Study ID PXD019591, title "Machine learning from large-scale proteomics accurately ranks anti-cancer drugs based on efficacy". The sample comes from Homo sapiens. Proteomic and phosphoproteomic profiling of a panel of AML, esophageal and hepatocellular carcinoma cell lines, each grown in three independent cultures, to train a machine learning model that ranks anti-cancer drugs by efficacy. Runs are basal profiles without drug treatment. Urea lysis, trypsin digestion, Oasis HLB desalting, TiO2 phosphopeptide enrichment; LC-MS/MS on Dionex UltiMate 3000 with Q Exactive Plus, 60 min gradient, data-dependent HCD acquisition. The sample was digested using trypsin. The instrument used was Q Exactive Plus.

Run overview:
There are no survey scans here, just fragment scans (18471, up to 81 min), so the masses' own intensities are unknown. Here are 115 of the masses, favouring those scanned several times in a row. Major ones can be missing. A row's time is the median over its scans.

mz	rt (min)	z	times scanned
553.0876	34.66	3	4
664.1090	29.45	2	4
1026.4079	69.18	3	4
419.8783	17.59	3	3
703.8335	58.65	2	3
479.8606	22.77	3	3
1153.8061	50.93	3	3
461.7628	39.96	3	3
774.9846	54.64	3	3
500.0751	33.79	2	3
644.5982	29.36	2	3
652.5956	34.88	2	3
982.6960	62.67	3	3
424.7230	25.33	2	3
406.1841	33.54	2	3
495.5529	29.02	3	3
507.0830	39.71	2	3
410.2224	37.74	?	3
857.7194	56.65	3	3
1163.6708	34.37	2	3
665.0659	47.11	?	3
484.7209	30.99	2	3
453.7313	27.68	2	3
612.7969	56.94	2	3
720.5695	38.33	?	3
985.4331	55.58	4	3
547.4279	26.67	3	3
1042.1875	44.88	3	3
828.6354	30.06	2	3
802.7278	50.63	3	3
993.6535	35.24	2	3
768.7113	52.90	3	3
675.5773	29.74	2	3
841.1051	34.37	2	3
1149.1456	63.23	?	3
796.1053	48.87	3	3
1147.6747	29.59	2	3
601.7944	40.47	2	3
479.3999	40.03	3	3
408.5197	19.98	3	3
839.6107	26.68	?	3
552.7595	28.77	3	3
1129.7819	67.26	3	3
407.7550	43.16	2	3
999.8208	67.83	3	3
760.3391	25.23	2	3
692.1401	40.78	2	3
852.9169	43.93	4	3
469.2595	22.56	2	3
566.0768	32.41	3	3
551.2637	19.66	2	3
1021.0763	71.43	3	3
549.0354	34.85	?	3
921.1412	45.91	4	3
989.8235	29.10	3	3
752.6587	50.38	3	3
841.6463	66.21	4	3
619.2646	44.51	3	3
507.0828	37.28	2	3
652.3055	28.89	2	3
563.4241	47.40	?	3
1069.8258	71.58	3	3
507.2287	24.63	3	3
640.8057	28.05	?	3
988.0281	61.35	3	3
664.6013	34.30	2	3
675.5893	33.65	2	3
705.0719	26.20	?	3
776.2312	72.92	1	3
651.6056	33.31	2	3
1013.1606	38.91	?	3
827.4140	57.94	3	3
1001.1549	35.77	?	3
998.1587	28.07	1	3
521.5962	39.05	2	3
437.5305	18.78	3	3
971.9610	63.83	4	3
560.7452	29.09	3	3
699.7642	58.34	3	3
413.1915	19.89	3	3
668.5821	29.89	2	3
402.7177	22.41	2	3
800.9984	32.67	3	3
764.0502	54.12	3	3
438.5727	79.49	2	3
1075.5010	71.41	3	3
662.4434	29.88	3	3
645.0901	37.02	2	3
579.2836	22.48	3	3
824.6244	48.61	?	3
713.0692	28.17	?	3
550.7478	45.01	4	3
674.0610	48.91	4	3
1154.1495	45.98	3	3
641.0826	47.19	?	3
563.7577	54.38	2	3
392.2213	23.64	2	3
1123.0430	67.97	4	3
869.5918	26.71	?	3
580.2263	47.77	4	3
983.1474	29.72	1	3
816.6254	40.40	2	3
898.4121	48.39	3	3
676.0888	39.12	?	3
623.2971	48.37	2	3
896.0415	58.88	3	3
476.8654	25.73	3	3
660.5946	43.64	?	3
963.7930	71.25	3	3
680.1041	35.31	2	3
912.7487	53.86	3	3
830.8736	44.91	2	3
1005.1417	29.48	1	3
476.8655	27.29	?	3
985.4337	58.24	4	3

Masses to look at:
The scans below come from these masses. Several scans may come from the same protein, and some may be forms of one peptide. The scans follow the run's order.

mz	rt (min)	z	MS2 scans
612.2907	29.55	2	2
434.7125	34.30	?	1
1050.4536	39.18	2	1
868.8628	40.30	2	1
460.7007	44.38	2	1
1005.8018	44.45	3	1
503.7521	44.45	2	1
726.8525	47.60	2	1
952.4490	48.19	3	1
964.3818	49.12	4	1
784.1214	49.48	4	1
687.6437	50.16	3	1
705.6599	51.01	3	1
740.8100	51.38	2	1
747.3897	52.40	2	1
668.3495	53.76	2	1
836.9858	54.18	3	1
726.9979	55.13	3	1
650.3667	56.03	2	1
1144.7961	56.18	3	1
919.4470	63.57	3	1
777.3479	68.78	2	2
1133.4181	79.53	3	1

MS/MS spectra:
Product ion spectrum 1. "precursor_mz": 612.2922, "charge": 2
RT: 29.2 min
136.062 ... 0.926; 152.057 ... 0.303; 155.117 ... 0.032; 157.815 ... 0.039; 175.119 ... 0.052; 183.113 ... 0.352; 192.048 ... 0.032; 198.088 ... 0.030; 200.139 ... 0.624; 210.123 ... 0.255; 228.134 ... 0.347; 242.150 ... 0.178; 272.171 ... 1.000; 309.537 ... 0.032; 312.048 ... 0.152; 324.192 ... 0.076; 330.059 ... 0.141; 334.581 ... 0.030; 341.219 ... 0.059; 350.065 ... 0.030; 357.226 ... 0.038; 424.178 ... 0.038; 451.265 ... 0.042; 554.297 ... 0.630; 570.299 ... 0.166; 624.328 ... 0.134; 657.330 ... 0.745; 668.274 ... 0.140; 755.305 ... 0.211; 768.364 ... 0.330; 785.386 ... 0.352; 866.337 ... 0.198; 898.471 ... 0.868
Matched peaks:
y1 175.119
a2 200.139
b2-18 210.123
b2 228.134
int LQ 242.150
y2 272.171
b3-17 324.192
b3 341.219
b4-18 451.265
y5-98 570.299
y6-98 657.330
y5 668.274
y6 755.305
y7-98 785.386
y7-17 866.337
y8-98 898.471
Interpretation: QVLQSTQS[+79.9663]PR - high or QVLQST[+79.9663]QSPR - very low
The site of the modification is ambiguous.

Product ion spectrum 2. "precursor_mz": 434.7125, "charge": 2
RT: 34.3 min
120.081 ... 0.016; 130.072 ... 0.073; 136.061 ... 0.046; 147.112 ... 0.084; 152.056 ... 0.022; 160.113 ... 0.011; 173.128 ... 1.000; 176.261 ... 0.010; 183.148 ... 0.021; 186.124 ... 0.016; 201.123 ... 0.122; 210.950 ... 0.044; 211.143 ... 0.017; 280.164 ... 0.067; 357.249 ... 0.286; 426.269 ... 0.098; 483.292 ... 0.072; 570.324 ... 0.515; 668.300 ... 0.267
Matched peaks:
y1 147.112
a2 173.128
int PL-28 183.148
b2 201.123
int PL 211.143
y3 357.249
y4-98 426.269
y5-98 483.292
y6-98 570.324
y6 668.300
Interpretation: SLSGS[+79.9663]PLK - high

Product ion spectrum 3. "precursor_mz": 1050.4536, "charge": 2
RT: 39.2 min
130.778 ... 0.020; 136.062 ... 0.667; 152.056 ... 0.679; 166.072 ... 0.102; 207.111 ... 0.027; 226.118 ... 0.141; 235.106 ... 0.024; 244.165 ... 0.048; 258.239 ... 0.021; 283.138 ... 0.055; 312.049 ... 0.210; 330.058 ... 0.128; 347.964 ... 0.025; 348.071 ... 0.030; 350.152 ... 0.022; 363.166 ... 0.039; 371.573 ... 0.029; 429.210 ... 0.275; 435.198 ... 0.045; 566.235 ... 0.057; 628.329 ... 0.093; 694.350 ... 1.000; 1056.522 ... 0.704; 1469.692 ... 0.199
Matched peaks:
a2 207.111
int PQ 226.118
b2 235.106
int PQG 283.138
b3 363.166
y4 429.210
y7 694.350
y10 1056.522
y14 1469.692
Interpretation: YAQTS[+79.9663]PQGMPQHPPAPQGQ - moderate or YAQT[+79.9663]SPQGMPQHPPAPQGQ - very low
The site of the modification is ambiguous.

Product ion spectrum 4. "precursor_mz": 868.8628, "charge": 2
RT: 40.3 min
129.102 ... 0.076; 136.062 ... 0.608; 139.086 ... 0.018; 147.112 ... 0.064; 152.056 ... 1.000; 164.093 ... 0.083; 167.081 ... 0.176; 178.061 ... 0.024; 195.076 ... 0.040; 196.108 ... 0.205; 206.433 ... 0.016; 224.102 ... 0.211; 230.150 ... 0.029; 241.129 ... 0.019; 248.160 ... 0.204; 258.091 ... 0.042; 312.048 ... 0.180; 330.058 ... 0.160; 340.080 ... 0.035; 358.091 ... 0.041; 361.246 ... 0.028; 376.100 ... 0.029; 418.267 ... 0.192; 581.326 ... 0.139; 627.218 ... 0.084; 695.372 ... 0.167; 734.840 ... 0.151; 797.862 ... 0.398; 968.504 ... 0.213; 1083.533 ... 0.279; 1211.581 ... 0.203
Matched peaks:
y1-18 129.102
y1 147.112
y2-18 230.150
y2 248.160
y3 361.246
y4 418.267
y5 581.326
y6 695.372
y13^2 734.840
y9 968.504
y10 1083.533
y11 1211.581
Interpretation: TS[+79.9663]PC[+57.0215]QDSSVNYGITK - high or T[+79.9663]SPC[+57.0215]QDSSVNYGITK - very low
The site of the modification is ambiguous.

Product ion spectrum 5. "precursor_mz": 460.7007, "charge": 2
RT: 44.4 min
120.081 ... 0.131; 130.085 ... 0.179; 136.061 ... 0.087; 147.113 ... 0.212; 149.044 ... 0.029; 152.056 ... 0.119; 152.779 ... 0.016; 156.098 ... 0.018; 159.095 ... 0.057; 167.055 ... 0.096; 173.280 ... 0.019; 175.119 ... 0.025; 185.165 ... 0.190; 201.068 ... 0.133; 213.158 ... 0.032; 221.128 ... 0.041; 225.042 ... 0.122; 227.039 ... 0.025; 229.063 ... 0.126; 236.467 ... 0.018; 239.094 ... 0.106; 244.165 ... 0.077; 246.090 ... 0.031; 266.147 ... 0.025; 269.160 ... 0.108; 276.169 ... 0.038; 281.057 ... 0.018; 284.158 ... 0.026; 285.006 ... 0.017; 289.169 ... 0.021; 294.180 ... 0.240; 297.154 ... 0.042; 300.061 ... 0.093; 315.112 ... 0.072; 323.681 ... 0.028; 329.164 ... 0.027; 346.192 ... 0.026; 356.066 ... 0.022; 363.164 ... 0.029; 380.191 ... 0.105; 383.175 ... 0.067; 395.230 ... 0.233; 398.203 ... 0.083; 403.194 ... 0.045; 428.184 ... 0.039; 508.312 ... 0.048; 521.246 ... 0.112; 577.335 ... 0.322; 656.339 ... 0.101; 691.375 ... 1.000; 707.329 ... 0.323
Matched peaks:
imm. F 120.081
y1-17 130.085
y1 147.113
b2-17 229.063
b2 246.090
y2-18 276.169
y5-98^2 289.169
y2 294.180
b3-98 315.112
y6-98^2 346.192
y3 395.230
y4 508.312
y5-98 577.335
y6-98 691.375
Interpretation: MNS[+79.9663]LTFK - very high

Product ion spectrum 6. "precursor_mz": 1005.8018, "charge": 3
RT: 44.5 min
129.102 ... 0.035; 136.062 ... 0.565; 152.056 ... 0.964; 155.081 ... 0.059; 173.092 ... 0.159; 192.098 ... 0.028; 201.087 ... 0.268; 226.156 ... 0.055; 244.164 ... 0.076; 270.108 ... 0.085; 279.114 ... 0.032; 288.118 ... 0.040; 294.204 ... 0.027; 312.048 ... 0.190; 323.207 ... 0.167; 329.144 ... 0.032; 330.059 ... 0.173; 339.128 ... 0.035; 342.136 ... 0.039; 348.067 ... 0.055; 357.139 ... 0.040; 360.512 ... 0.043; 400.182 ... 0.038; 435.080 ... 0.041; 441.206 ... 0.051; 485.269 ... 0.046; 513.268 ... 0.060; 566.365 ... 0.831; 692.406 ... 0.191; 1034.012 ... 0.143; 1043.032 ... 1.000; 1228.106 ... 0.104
Matched peaks:
y1-18 129.102
int GP 155.081
a2 173.092
b2 201.087
y2-18 226.156
y2 244.164
b3-18 270.108
b3 288.118
int PPK 323.207
b4-18 357.139
int PSSAG 400.182
int PSSAGI 513.268
y5 566.365
y7-98 692.406
y22-98^2 1043.032
Interpretation: AESSSGGGTVPSSAGILEQGPSPGDGS[+79.9663]PPKPK - low

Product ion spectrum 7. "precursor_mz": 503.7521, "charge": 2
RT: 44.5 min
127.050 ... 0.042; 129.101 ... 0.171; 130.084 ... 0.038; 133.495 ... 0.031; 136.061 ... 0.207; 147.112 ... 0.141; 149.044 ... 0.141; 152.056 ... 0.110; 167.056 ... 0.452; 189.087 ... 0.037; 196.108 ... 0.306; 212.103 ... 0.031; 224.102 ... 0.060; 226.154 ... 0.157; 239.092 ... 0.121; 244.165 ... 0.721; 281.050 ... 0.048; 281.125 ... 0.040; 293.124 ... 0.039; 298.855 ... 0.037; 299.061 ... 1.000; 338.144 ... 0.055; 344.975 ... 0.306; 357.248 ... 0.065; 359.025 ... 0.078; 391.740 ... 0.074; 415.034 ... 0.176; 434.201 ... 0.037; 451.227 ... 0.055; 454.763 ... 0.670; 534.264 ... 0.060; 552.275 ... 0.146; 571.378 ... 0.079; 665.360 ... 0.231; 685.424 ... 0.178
Matched peaks:
b2-98 127.050
y1-18 129.101
y1-17 130.084
y1 147.112
int PN 212.103
b3-98 224.102
y2-18 226.154
y2 244.165
b4-98 338.144
y3 357.248
y7^2 391.740
b5-98 451.227
precursor-98^2 454.763
b6-98 552.275
y5 571.378
b7-98 665.360
y6 685.424
Interpretation: GS[+79.9663]PNLTLPK - very high

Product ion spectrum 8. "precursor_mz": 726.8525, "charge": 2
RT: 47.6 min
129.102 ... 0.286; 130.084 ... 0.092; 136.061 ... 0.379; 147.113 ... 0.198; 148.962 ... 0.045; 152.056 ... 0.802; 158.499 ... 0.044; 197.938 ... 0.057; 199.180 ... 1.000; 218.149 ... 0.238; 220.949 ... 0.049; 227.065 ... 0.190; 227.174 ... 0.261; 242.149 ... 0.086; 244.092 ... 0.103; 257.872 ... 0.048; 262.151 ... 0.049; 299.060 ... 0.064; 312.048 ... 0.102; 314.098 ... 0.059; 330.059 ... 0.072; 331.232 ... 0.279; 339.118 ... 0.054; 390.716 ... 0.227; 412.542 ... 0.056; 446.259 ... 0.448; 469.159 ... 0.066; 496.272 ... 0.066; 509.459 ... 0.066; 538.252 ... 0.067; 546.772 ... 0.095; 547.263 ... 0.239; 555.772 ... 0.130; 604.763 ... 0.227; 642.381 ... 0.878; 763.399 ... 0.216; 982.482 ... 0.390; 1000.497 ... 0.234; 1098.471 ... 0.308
Matched peaks:
y1-18 129.102
y1-17 130.084
y1 147.113
a2 199.180
y2 218.149
b2 227.174
int LQ 242.149
int QD 244.092
y3 331.232
y4 446.259
int PVDLA 496.272
y11-18^2 604.763
y6 642.381
y10-98 1000.497
y10 1098.471
Interpretation: LLQDSSS[+79.9663]PVDLAK - low or LLQDS[+79.9663]SSPVDLAK - very low or LLQDSS[+79.9663]SPVDLAK - very low
The site of the modification is ambiguous.

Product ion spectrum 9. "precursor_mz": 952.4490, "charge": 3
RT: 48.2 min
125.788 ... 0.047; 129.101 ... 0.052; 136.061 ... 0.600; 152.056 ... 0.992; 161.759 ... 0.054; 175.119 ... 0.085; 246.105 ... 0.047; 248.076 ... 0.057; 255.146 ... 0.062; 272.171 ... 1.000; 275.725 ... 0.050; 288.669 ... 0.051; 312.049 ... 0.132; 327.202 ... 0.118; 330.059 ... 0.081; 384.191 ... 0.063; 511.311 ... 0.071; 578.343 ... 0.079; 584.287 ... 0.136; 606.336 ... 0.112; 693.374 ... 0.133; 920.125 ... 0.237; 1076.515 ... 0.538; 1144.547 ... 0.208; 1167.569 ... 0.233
Matched peaks:
y1 175.119
y2-17 255.146
y2 272.171
b3 327.202
y4-98 511.311
a6 578.343
y10-98^2 584.287
b6 606.336
b7 693.374
y19-98^2 1076.515
y10-98 1167.569
Interpretation: VINAAHSFYNGTTTLPISDEDRT[+79.9663]PR - moderate or VINAAHSFYNGTTTLPIS[+79.9663]DEDRTPR - very low
The site of the modification is ambiguous.

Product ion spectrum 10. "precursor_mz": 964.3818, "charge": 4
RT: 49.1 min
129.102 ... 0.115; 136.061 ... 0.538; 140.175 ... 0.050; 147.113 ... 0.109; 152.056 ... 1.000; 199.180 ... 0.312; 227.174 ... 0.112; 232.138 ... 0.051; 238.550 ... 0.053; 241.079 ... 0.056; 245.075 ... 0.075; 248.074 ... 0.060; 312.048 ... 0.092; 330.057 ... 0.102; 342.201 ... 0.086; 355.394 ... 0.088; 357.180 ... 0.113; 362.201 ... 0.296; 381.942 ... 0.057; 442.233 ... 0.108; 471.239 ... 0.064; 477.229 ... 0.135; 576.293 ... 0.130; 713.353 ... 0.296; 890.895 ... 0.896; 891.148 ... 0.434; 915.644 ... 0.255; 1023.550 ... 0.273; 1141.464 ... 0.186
Matched peaks: no assignments
Interpretation: unknown

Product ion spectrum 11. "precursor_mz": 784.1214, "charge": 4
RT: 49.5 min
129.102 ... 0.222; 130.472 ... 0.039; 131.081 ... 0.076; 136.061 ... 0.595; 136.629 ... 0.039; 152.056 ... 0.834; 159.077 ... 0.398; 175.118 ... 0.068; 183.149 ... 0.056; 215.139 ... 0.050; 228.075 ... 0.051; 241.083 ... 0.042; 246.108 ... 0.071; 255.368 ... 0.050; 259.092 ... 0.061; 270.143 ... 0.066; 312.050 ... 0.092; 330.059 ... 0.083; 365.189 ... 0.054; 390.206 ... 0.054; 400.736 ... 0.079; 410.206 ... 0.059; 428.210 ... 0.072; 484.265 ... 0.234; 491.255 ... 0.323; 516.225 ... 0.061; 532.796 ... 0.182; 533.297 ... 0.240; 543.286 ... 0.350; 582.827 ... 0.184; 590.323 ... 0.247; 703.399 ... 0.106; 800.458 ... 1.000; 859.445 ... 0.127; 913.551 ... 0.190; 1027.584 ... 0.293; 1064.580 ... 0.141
Matched peaks:
a2 131.081
b2 159.077
y1 175.118
int EE-18 241.083
b3 246.108
int EE 259.092
int IHN 365.189
y3 390.206
y7^2 400.736
b5-18 428.210
y4 491.255
int KEEE 516.225
y10^2 582.827
y5 590.323
y6 703.399
y7 800.458
y16-98^2 859.445
y8 913.551
y9 1027.584
Interpretation: TGSSLLKEEEEDGQEGS[+79.9663]IHNLPLVTSQR - moderate or TGSS[+79.9663]LLKEEEEDGQEGSIHNLPLVTSQR - very low
The site of the modification is ambiguous.

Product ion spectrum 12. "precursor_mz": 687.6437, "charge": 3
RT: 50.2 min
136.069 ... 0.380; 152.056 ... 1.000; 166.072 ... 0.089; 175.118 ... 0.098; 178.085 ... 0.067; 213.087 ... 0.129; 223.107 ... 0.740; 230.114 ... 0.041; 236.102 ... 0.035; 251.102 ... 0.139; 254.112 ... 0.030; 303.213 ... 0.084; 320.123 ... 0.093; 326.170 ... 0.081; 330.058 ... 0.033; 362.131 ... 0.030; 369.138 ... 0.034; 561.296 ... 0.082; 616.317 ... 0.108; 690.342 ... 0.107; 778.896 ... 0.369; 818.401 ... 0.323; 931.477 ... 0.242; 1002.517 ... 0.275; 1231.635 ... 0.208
Matched peaks:
y1 175.118
int PD 213.087
a2 223.107
int TQ 230.114
b2 251.102
y2 303.213
b3-18 320.123
int PDI 326.170
y4 561.296
y10^2 616.317
y5 690.342
y13^2 778.896
y6 818.401
y7 931.477
y8 1002.517
y10 1231.635
Interpretation: SYSS[+79.9663]PDITQAIQEEEKR - low or SYS[+79.9663]SPDITQAIQEEEKR - low
The site of the modification is ambiguous.

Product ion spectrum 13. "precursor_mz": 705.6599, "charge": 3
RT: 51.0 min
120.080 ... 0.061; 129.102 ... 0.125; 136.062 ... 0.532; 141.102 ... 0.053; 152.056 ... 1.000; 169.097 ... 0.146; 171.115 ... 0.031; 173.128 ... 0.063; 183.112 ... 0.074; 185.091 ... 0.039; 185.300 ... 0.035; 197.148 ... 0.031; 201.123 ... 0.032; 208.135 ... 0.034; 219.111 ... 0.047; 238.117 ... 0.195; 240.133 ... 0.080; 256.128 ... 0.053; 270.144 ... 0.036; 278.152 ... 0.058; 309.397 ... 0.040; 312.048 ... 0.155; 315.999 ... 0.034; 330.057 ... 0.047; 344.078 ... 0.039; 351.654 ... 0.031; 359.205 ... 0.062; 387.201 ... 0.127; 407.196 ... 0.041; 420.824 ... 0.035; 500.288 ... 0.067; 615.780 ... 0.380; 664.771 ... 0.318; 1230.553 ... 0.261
Matched peaks:
imm. F 120.080
y1-18 129.102
a2 173.128
b2-18 183.112
b2 201.123
int SPA-18 238.117
int PAA 240.133
int SPA 256.128
b3-18 270.144
y2 278.152
int PAAF 387.201
y3 407.196
int PAAFL 500.288
y11-98^2 615.780
y11^2 664.771
y11-98 1230.553
Interpretation: LSSPAAFLPAC[+57.0215]NS[+79.9663]PSKEMK - low or LSSPAAFLPAC[+57.0215]NSPS[+79.9663]KEMK - very low
The site of the modification is ambiguous.

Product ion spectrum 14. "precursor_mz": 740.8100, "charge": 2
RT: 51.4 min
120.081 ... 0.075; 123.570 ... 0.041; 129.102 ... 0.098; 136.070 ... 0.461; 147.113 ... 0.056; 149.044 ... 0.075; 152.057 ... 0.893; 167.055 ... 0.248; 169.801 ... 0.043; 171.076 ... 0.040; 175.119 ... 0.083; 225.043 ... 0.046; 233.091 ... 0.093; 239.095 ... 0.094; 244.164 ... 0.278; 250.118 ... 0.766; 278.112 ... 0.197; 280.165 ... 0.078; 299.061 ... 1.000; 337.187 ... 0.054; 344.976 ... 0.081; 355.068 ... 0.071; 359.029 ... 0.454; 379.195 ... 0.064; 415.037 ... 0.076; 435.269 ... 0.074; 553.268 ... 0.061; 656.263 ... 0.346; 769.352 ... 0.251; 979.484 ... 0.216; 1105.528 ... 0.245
Matched peaks:
y1-18 129.102
y1 147.113
y2 244.164
a2 250.118
b2 278.112
y11-98^2 553.268
y6 656.263
y7 769.352
y9 979.484
y11-98 1105.528
Interpretation: NYGS[+79.9663]PLISGST[+79.9663]PK - low or NYGS[+79.9663]PLISGS[+79.9663]TPK - very low or NYGS[+79.9663]PLIS[+79.9663]GSTPK - very low
The site of the modification is ambiguous.

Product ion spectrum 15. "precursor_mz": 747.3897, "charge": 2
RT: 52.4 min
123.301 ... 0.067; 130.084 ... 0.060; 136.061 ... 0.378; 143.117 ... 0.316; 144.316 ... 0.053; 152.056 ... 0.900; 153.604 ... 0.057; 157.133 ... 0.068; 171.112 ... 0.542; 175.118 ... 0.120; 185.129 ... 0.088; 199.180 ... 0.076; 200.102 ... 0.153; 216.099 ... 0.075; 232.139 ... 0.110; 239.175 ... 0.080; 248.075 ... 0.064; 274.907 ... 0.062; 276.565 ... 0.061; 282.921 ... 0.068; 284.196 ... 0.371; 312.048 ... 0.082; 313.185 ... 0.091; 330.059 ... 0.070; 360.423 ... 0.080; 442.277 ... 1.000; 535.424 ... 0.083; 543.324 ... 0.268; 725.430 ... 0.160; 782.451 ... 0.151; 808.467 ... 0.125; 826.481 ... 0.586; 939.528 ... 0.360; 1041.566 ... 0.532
Matched peaks:
a2 143.117
int LA-28 157.133
b2 171.112
y1 175.118
int LA 185.129
int SQ 216.099
y2 232.139
b3 284.196
y4 442.277
y5 543.324
y7-98 725.430
y8-98 826.481
y10-98 1041.566
Interpretation: AVLASQTS[+79.9663]LTPLGR - high

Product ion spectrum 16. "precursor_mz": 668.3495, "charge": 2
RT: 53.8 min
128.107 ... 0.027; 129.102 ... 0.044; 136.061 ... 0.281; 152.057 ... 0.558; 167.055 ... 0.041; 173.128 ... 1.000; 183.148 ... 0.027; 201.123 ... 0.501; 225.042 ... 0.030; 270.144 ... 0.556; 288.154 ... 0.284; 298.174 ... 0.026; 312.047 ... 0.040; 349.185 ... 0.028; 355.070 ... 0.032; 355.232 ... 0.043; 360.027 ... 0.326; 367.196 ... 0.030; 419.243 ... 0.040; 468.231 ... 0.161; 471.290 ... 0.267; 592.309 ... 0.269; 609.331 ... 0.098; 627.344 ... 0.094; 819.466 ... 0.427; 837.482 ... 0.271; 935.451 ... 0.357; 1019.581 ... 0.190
Matched peaks:
y1-18 129.102
a2 173.128
b2 201.123
b3-18 270.144
b3 288.154
int SLP 298.174
y8-98^2 419.243
y8^2 468.231
y4 471.290
y6-98 627.344
y8-98 837.482
y8 935.451
Interpretation: TVSLPLSS[+79.9663]PNIK - moderate or TVSLPLS[+79.9663]SPNIK - very low
The site of the modification is ambiguous.

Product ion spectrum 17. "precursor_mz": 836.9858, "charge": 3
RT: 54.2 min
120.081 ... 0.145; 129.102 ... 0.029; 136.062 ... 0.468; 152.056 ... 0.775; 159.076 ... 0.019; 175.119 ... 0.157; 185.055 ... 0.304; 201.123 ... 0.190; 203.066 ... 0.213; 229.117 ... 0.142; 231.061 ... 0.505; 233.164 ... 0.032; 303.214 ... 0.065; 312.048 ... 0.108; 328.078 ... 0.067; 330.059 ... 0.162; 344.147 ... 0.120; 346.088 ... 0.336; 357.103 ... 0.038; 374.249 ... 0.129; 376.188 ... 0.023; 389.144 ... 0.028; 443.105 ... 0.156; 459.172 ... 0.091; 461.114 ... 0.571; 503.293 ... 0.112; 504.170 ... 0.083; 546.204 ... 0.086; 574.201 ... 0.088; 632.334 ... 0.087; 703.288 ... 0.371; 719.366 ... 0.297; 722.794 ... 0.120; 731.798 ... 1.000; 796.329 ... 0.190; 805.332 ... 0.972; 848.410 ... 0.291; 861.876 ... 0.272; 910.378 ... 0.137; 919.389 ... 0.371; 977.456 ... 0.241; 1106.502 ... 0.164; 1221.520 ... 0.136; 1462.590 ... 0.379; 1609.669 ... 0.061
Matched peaks:
imm. F 120.081
y1 175.119
int DI-28 201.123
a2 203.066
int DI 229.117
b2 231.061
y2 303.214
b3-18 328.078
int DDI 344.147
b3 346.088
y3 374.249
int DLF 376.188
b4-18 443.105
int DDDI 459.172
b4 461.114
y4 503.293
a5 546.204
b5 574.201
y5 632.334
y12-98^2 703.288
y6 719.366
y13-98^2 731.798
y14-98^2 805.332
y7 848.410
y15-98^2 861.876
y16-98^2 919.389
y8 977.456
y9 1106.502
y10 1221.520
y13-98 1462.590
y14-98 1609.669
Interpretation: DDDDIDLFGS[+79.9663]DDEEESEEAKR - very high

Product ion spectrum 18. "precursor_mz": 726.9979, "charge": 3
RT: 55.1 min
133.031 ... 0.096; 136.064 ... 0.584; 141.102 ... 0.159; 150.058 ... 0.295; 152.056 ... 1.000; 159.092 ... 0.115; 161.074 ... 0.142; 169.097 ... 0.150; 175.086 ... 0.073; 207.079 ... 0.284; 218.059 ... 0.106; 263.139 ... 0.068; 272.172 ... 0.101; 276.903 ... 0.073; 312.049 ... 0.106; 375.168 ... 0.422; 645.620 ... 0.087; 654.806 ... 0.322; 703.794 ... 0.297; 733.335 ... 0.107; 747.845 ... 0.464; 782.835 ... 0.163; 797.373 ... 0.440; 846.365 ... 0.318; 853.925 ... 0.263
Matched peaks:
int PA-28 141.102
y1 150.058
imm. W 159.092
int PA 169.097
y2 207.079
y4 375.168
b13-98^2 654.806
b13^2 703.794
b14-98^2 747.845
b15-98^2 797.373
b15^2 846.365
b16-98^2 853.925
Interpretation: LSSESHHGGS[+79.9663]PIHWVLPAGM - low or LS[+79.9663]SESHHGGSPIHWVLPAGM - very low or LSSES[+79.9663]HHGGSPIHWVLPAGM - very low or LSS[+79.9663]ESHHGGSPIHWVLPAGM - very low
The site of the modification is ambiguous.

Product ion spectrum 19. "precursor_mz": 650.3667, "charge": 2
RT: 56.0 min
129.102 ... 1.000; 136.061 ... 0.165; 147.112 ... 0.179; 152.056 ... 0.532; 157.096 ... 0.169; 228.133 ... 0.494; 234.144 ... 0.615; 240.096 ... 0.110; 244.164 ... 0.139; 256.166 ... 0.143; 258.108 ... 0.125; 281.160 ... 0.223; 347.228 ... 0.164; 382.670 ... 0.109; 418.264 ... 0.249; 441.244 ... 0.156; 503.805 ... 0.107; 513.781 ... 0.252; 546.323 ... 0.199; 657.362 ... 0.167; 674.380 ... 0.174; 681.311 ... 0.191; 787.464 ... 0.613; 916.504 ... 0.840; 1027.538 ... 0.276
Matched peaks:
a2 129.102
y1 147.112
b2 157.096
int VQ 228.133
y2 234.144
int QE-18 240.096
b3 256.166
int QE 258.108
y3 347.228
y4 418.264
int LQQA 441.244
y9-18^2 513.781
y5 546.323
y6 674.380
y7 787.464
y8 916.504
y9-17 1027.538
Interpretation: GVVQELQQAISK - very high

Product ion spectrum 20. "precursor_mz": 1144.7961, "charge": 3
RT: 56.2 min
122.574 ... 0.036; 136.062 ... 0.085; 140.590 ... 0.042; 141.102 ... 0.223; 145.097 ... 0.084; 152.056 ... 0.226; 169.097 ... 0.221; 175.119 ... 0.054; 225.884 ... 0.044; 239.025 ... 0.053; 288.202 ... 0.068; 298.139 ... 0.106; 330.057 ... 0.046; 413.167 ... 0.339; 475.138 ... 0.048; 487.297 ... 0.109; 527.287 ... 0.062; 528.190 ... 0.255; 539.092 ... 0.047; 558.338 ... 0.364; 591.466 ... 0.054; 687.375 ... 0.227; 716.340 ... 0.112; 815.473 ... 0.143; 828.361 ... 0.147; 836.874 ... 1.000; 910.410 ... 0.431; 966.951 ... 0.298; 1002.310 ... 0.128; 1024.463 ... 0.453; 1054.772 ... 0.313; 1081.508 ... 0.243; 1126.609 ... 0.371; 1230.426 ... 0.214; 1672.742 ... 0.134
Matched peaks:
int PA-28 141.102
a2 145.097
int PA 169.097
y1 175.119
y2 288.202
int PAE 298.139
int PAED 413.167
y4 487.297
int PAEDD 528.190
y5 558.338
y6 687.375
y12^2 716.340
y7 815.473
y15-98^2 836.874
y16-98^2 910.410
y17-98^2 966.951
y18-98^2 1024.463
y15-98 1672.742
Interpretation: ATPAEDDEDDDIDLFGS[+79.9663]DNEEEDKEAAQLR - high

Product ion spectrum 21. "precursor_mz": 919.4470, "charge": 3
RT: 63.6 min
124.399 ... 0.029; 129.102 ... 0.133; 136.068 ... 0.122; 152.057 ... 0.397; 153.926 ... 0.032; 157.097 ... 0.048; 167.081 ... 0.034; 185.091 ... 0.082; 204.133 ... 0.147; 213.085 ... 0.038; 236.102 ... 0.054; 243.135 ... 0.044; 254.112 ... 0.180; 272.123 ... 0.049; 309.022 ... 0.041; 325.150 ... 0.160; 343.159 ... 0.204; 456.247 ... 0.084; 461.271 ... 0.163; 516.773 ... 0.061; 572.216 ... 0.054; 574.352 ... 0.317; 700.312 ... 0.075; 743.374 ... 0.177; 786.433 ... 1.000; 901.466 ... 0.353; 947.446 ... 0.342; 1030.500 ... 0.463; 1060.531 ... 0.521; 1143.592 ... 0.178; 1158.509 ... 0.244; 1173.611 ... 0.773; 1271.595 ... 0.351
Matched peaks:
y1-18 129.102
int PS-28 157.097
int PS-18 167.081
int PS 185.091
y2 204.133
int DP 213.085
int LE 243.135
int PSS-18 254.112
int PSS 272.123
int PSSA 343.159
int PSSAI 456.247
y5 461.271
y6 574.352
y15^2 743.374
y8 786.433
y9 901.466
b9-98 947.446
y10 1030.500
b10-98 1060.531
y11 1143.592
b10 1158.509
b11-98 1173.611
b11 1271.595
Interpretation: KYDLES[+79.9663]ASAILPSSAIEDPDLGSLGK - low or KYDLESAS[+79.9663]AILPSSAIEDPDLGSLGK - very low
The site of the modification is ambiguous.

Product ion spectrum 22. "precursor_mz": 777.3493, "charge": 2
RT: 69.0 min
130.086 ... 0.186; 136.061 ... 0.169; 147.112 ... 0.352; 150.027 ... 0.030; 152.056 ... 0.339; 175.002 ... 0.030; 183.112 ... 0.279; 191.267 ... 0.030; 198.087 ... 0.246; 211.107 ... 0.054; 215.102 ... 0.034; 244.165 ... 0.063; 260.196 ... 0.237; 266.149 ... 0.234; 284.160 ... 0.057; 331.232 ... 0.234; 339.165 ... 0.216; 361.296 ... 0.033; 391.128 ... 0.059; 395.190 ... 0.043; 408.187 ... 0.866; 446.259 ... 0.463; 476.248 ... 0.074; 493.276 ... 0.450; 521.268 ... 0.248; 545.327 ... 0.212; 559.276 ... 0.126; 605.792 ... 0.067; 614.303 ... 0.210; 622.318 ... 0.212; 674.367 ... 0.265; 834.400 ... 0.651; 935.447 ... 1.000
Matched peaks:
y1-17 130.086
y1 147.112
a2 183.112
b2 211.107
int VD 215.102
y2 260.196
y3 331.232
b3 339.165
int TC[+57.0215]E 391.128
b4-98 408.187
y4 446.259
b5-98 521.268
y5 545.327
y10-98^2 559.276
b6-98 622.318
y6 674.367
y7 834.400
y8 935.447
Interpretation: [-17.0265]-QVQS[+79.9663]LTC[+57.0215]EVDALK - very high

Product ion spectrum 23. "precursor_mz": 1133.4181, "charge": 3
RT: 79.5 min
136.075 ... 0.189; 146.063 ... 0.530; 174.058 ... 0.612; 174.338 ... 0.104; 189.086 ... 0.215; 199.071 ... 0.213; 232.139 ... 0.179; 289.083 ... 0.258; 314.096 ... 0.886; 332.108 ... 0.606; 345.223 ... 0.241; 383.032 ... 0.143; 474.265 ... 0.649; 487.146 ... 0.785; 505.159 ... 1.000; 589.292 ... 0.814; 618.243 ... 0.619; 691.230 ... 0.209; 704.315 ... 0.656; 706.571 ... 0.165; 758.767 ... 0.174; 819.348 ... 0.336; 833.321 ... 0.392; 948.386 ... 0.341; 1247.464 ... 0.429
Matched peaks:
imm. Y 136.075
y2 232.139
int DTD-18 314.096
int DTD 332.108
y3 345.223
y4 474.265
y5 589.292
y6 704.315
y7 819.348
y8 948.386
y11-98 1247.464
Interpretation: MDTDLY[+79.9663]DEFGNYIGPELDS[+79.9663]DEDDDELGR - low or MDT[+79.9663]DLYDEFGNYIGPELDS[+79.9663]DEDDDELGR - very low or MDTDLYDEFGNY[+79.9663]IGPELDS[+79.9663]DEDDDELGR - very low
The site of the modification is ambiguous.

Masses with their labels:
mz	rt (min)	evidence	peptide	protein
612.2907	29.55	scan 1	QVLQSTQS[+79.9663]PR (site uncertain)	PALM2AKAP2
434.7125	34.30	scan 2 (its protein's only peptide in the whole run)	SLSGS[+79.9663]PLK	BAZ1B (rests on one peptide)
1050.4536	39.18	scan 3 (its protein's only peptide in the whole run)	YAQTS[+79.9663]PQGMPQHPPAPQGQ (site uncertain)	FUBP1 (rests on one peptide)
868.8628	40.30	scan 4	TS[+79.9663]PC[+57.0215]QDSSVNYGITK (site uncertain)	ALX1
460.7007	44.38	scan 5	MNS[+79.9663]LTFK	DOCK7
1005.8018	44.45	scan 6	AESSSGGGTVPSSAGILEQGPSPGDGS[+79.9663]PPKPK (uncertain)	ARHGAP17, if the peptide is right
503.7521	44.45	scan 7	GS[+79.9663]PNLTLPK	PTPN13
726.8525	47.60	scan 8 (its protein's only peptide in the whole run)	LLQDSSS[+79.9663]PVDLAK (site uncertain)	NCOA2 (rests on one peptide)
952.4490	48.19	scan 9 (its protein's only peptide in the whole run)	VINAAHSFYNGTTTLPISDEDRT[+79.9663]PR (site uncertain)	GMPS (rests on one peptide)
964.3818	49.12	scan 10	unknown	-
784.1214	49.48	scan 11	TGSSLLKEEEEDGQEGS[+79.9663]IHNLPLVTSQR (site uncertain)	WDHD1
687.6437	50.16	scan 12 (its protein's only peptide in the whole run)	SYSS[+79.9663]PDITQAIQEEEKR (site uncertain)	USP8 (rests on one peptide)
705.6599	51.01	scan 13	LSSPAAFLPAC[+57.0215]NS[+79.9663]PSKEMK (only a guess)	C2CD5, if the peptide is right
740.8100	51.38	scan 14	NYGS[+79.9663]PLISGST[+79.9663]PK (site uncertain)	MED1
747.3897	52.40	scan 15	AVLASQTS[+79.9663]LTPLGR	STXBP4
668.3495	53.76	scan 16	TVSLPLSS[+79.9663]PNIK (site uncertain)	ANKHD1 (or a close relative)
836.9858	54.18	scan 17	DDDDIDLFGS[+79.9663]DDEEESEEAKR	EEF1B2
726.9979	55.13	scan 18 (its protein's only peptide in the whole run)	LSSESHHGGS[+79.9663]PIHWVLPAGM (site uncertain)	YTHDC1 (rests on one peptide)
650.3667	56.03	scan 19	GVVQELQQAISK	EEF1D
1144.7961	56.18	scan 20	ATPAEDDEDDDIDLFGS[+79.9663]DNEEEDKEAAQLR	EEF1D
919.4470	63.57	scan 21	KYDLES[+79.9663]ASAILPSSAIEDPDLGSLGK (site uncertain)	RAB11FIP5
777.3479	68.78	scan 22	[-17.0265]-QVQS[+79.9663]LTC[+57.0215]EVDALK	VIM
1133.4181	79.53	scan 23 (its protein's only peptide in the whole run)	MDTDLY[+79.9663]DEFGNYIGPELDS[+79.9663]DEDDDELGR (site uncertain)	EFTUD2 (rests on one peptide)

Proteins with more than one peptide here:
- Scans 19 and 20: 2 peptides of Elongation factor 1-delta (EEF1D, P29692). These scans cover residues 96-107 and 146-175 of its 281 residues.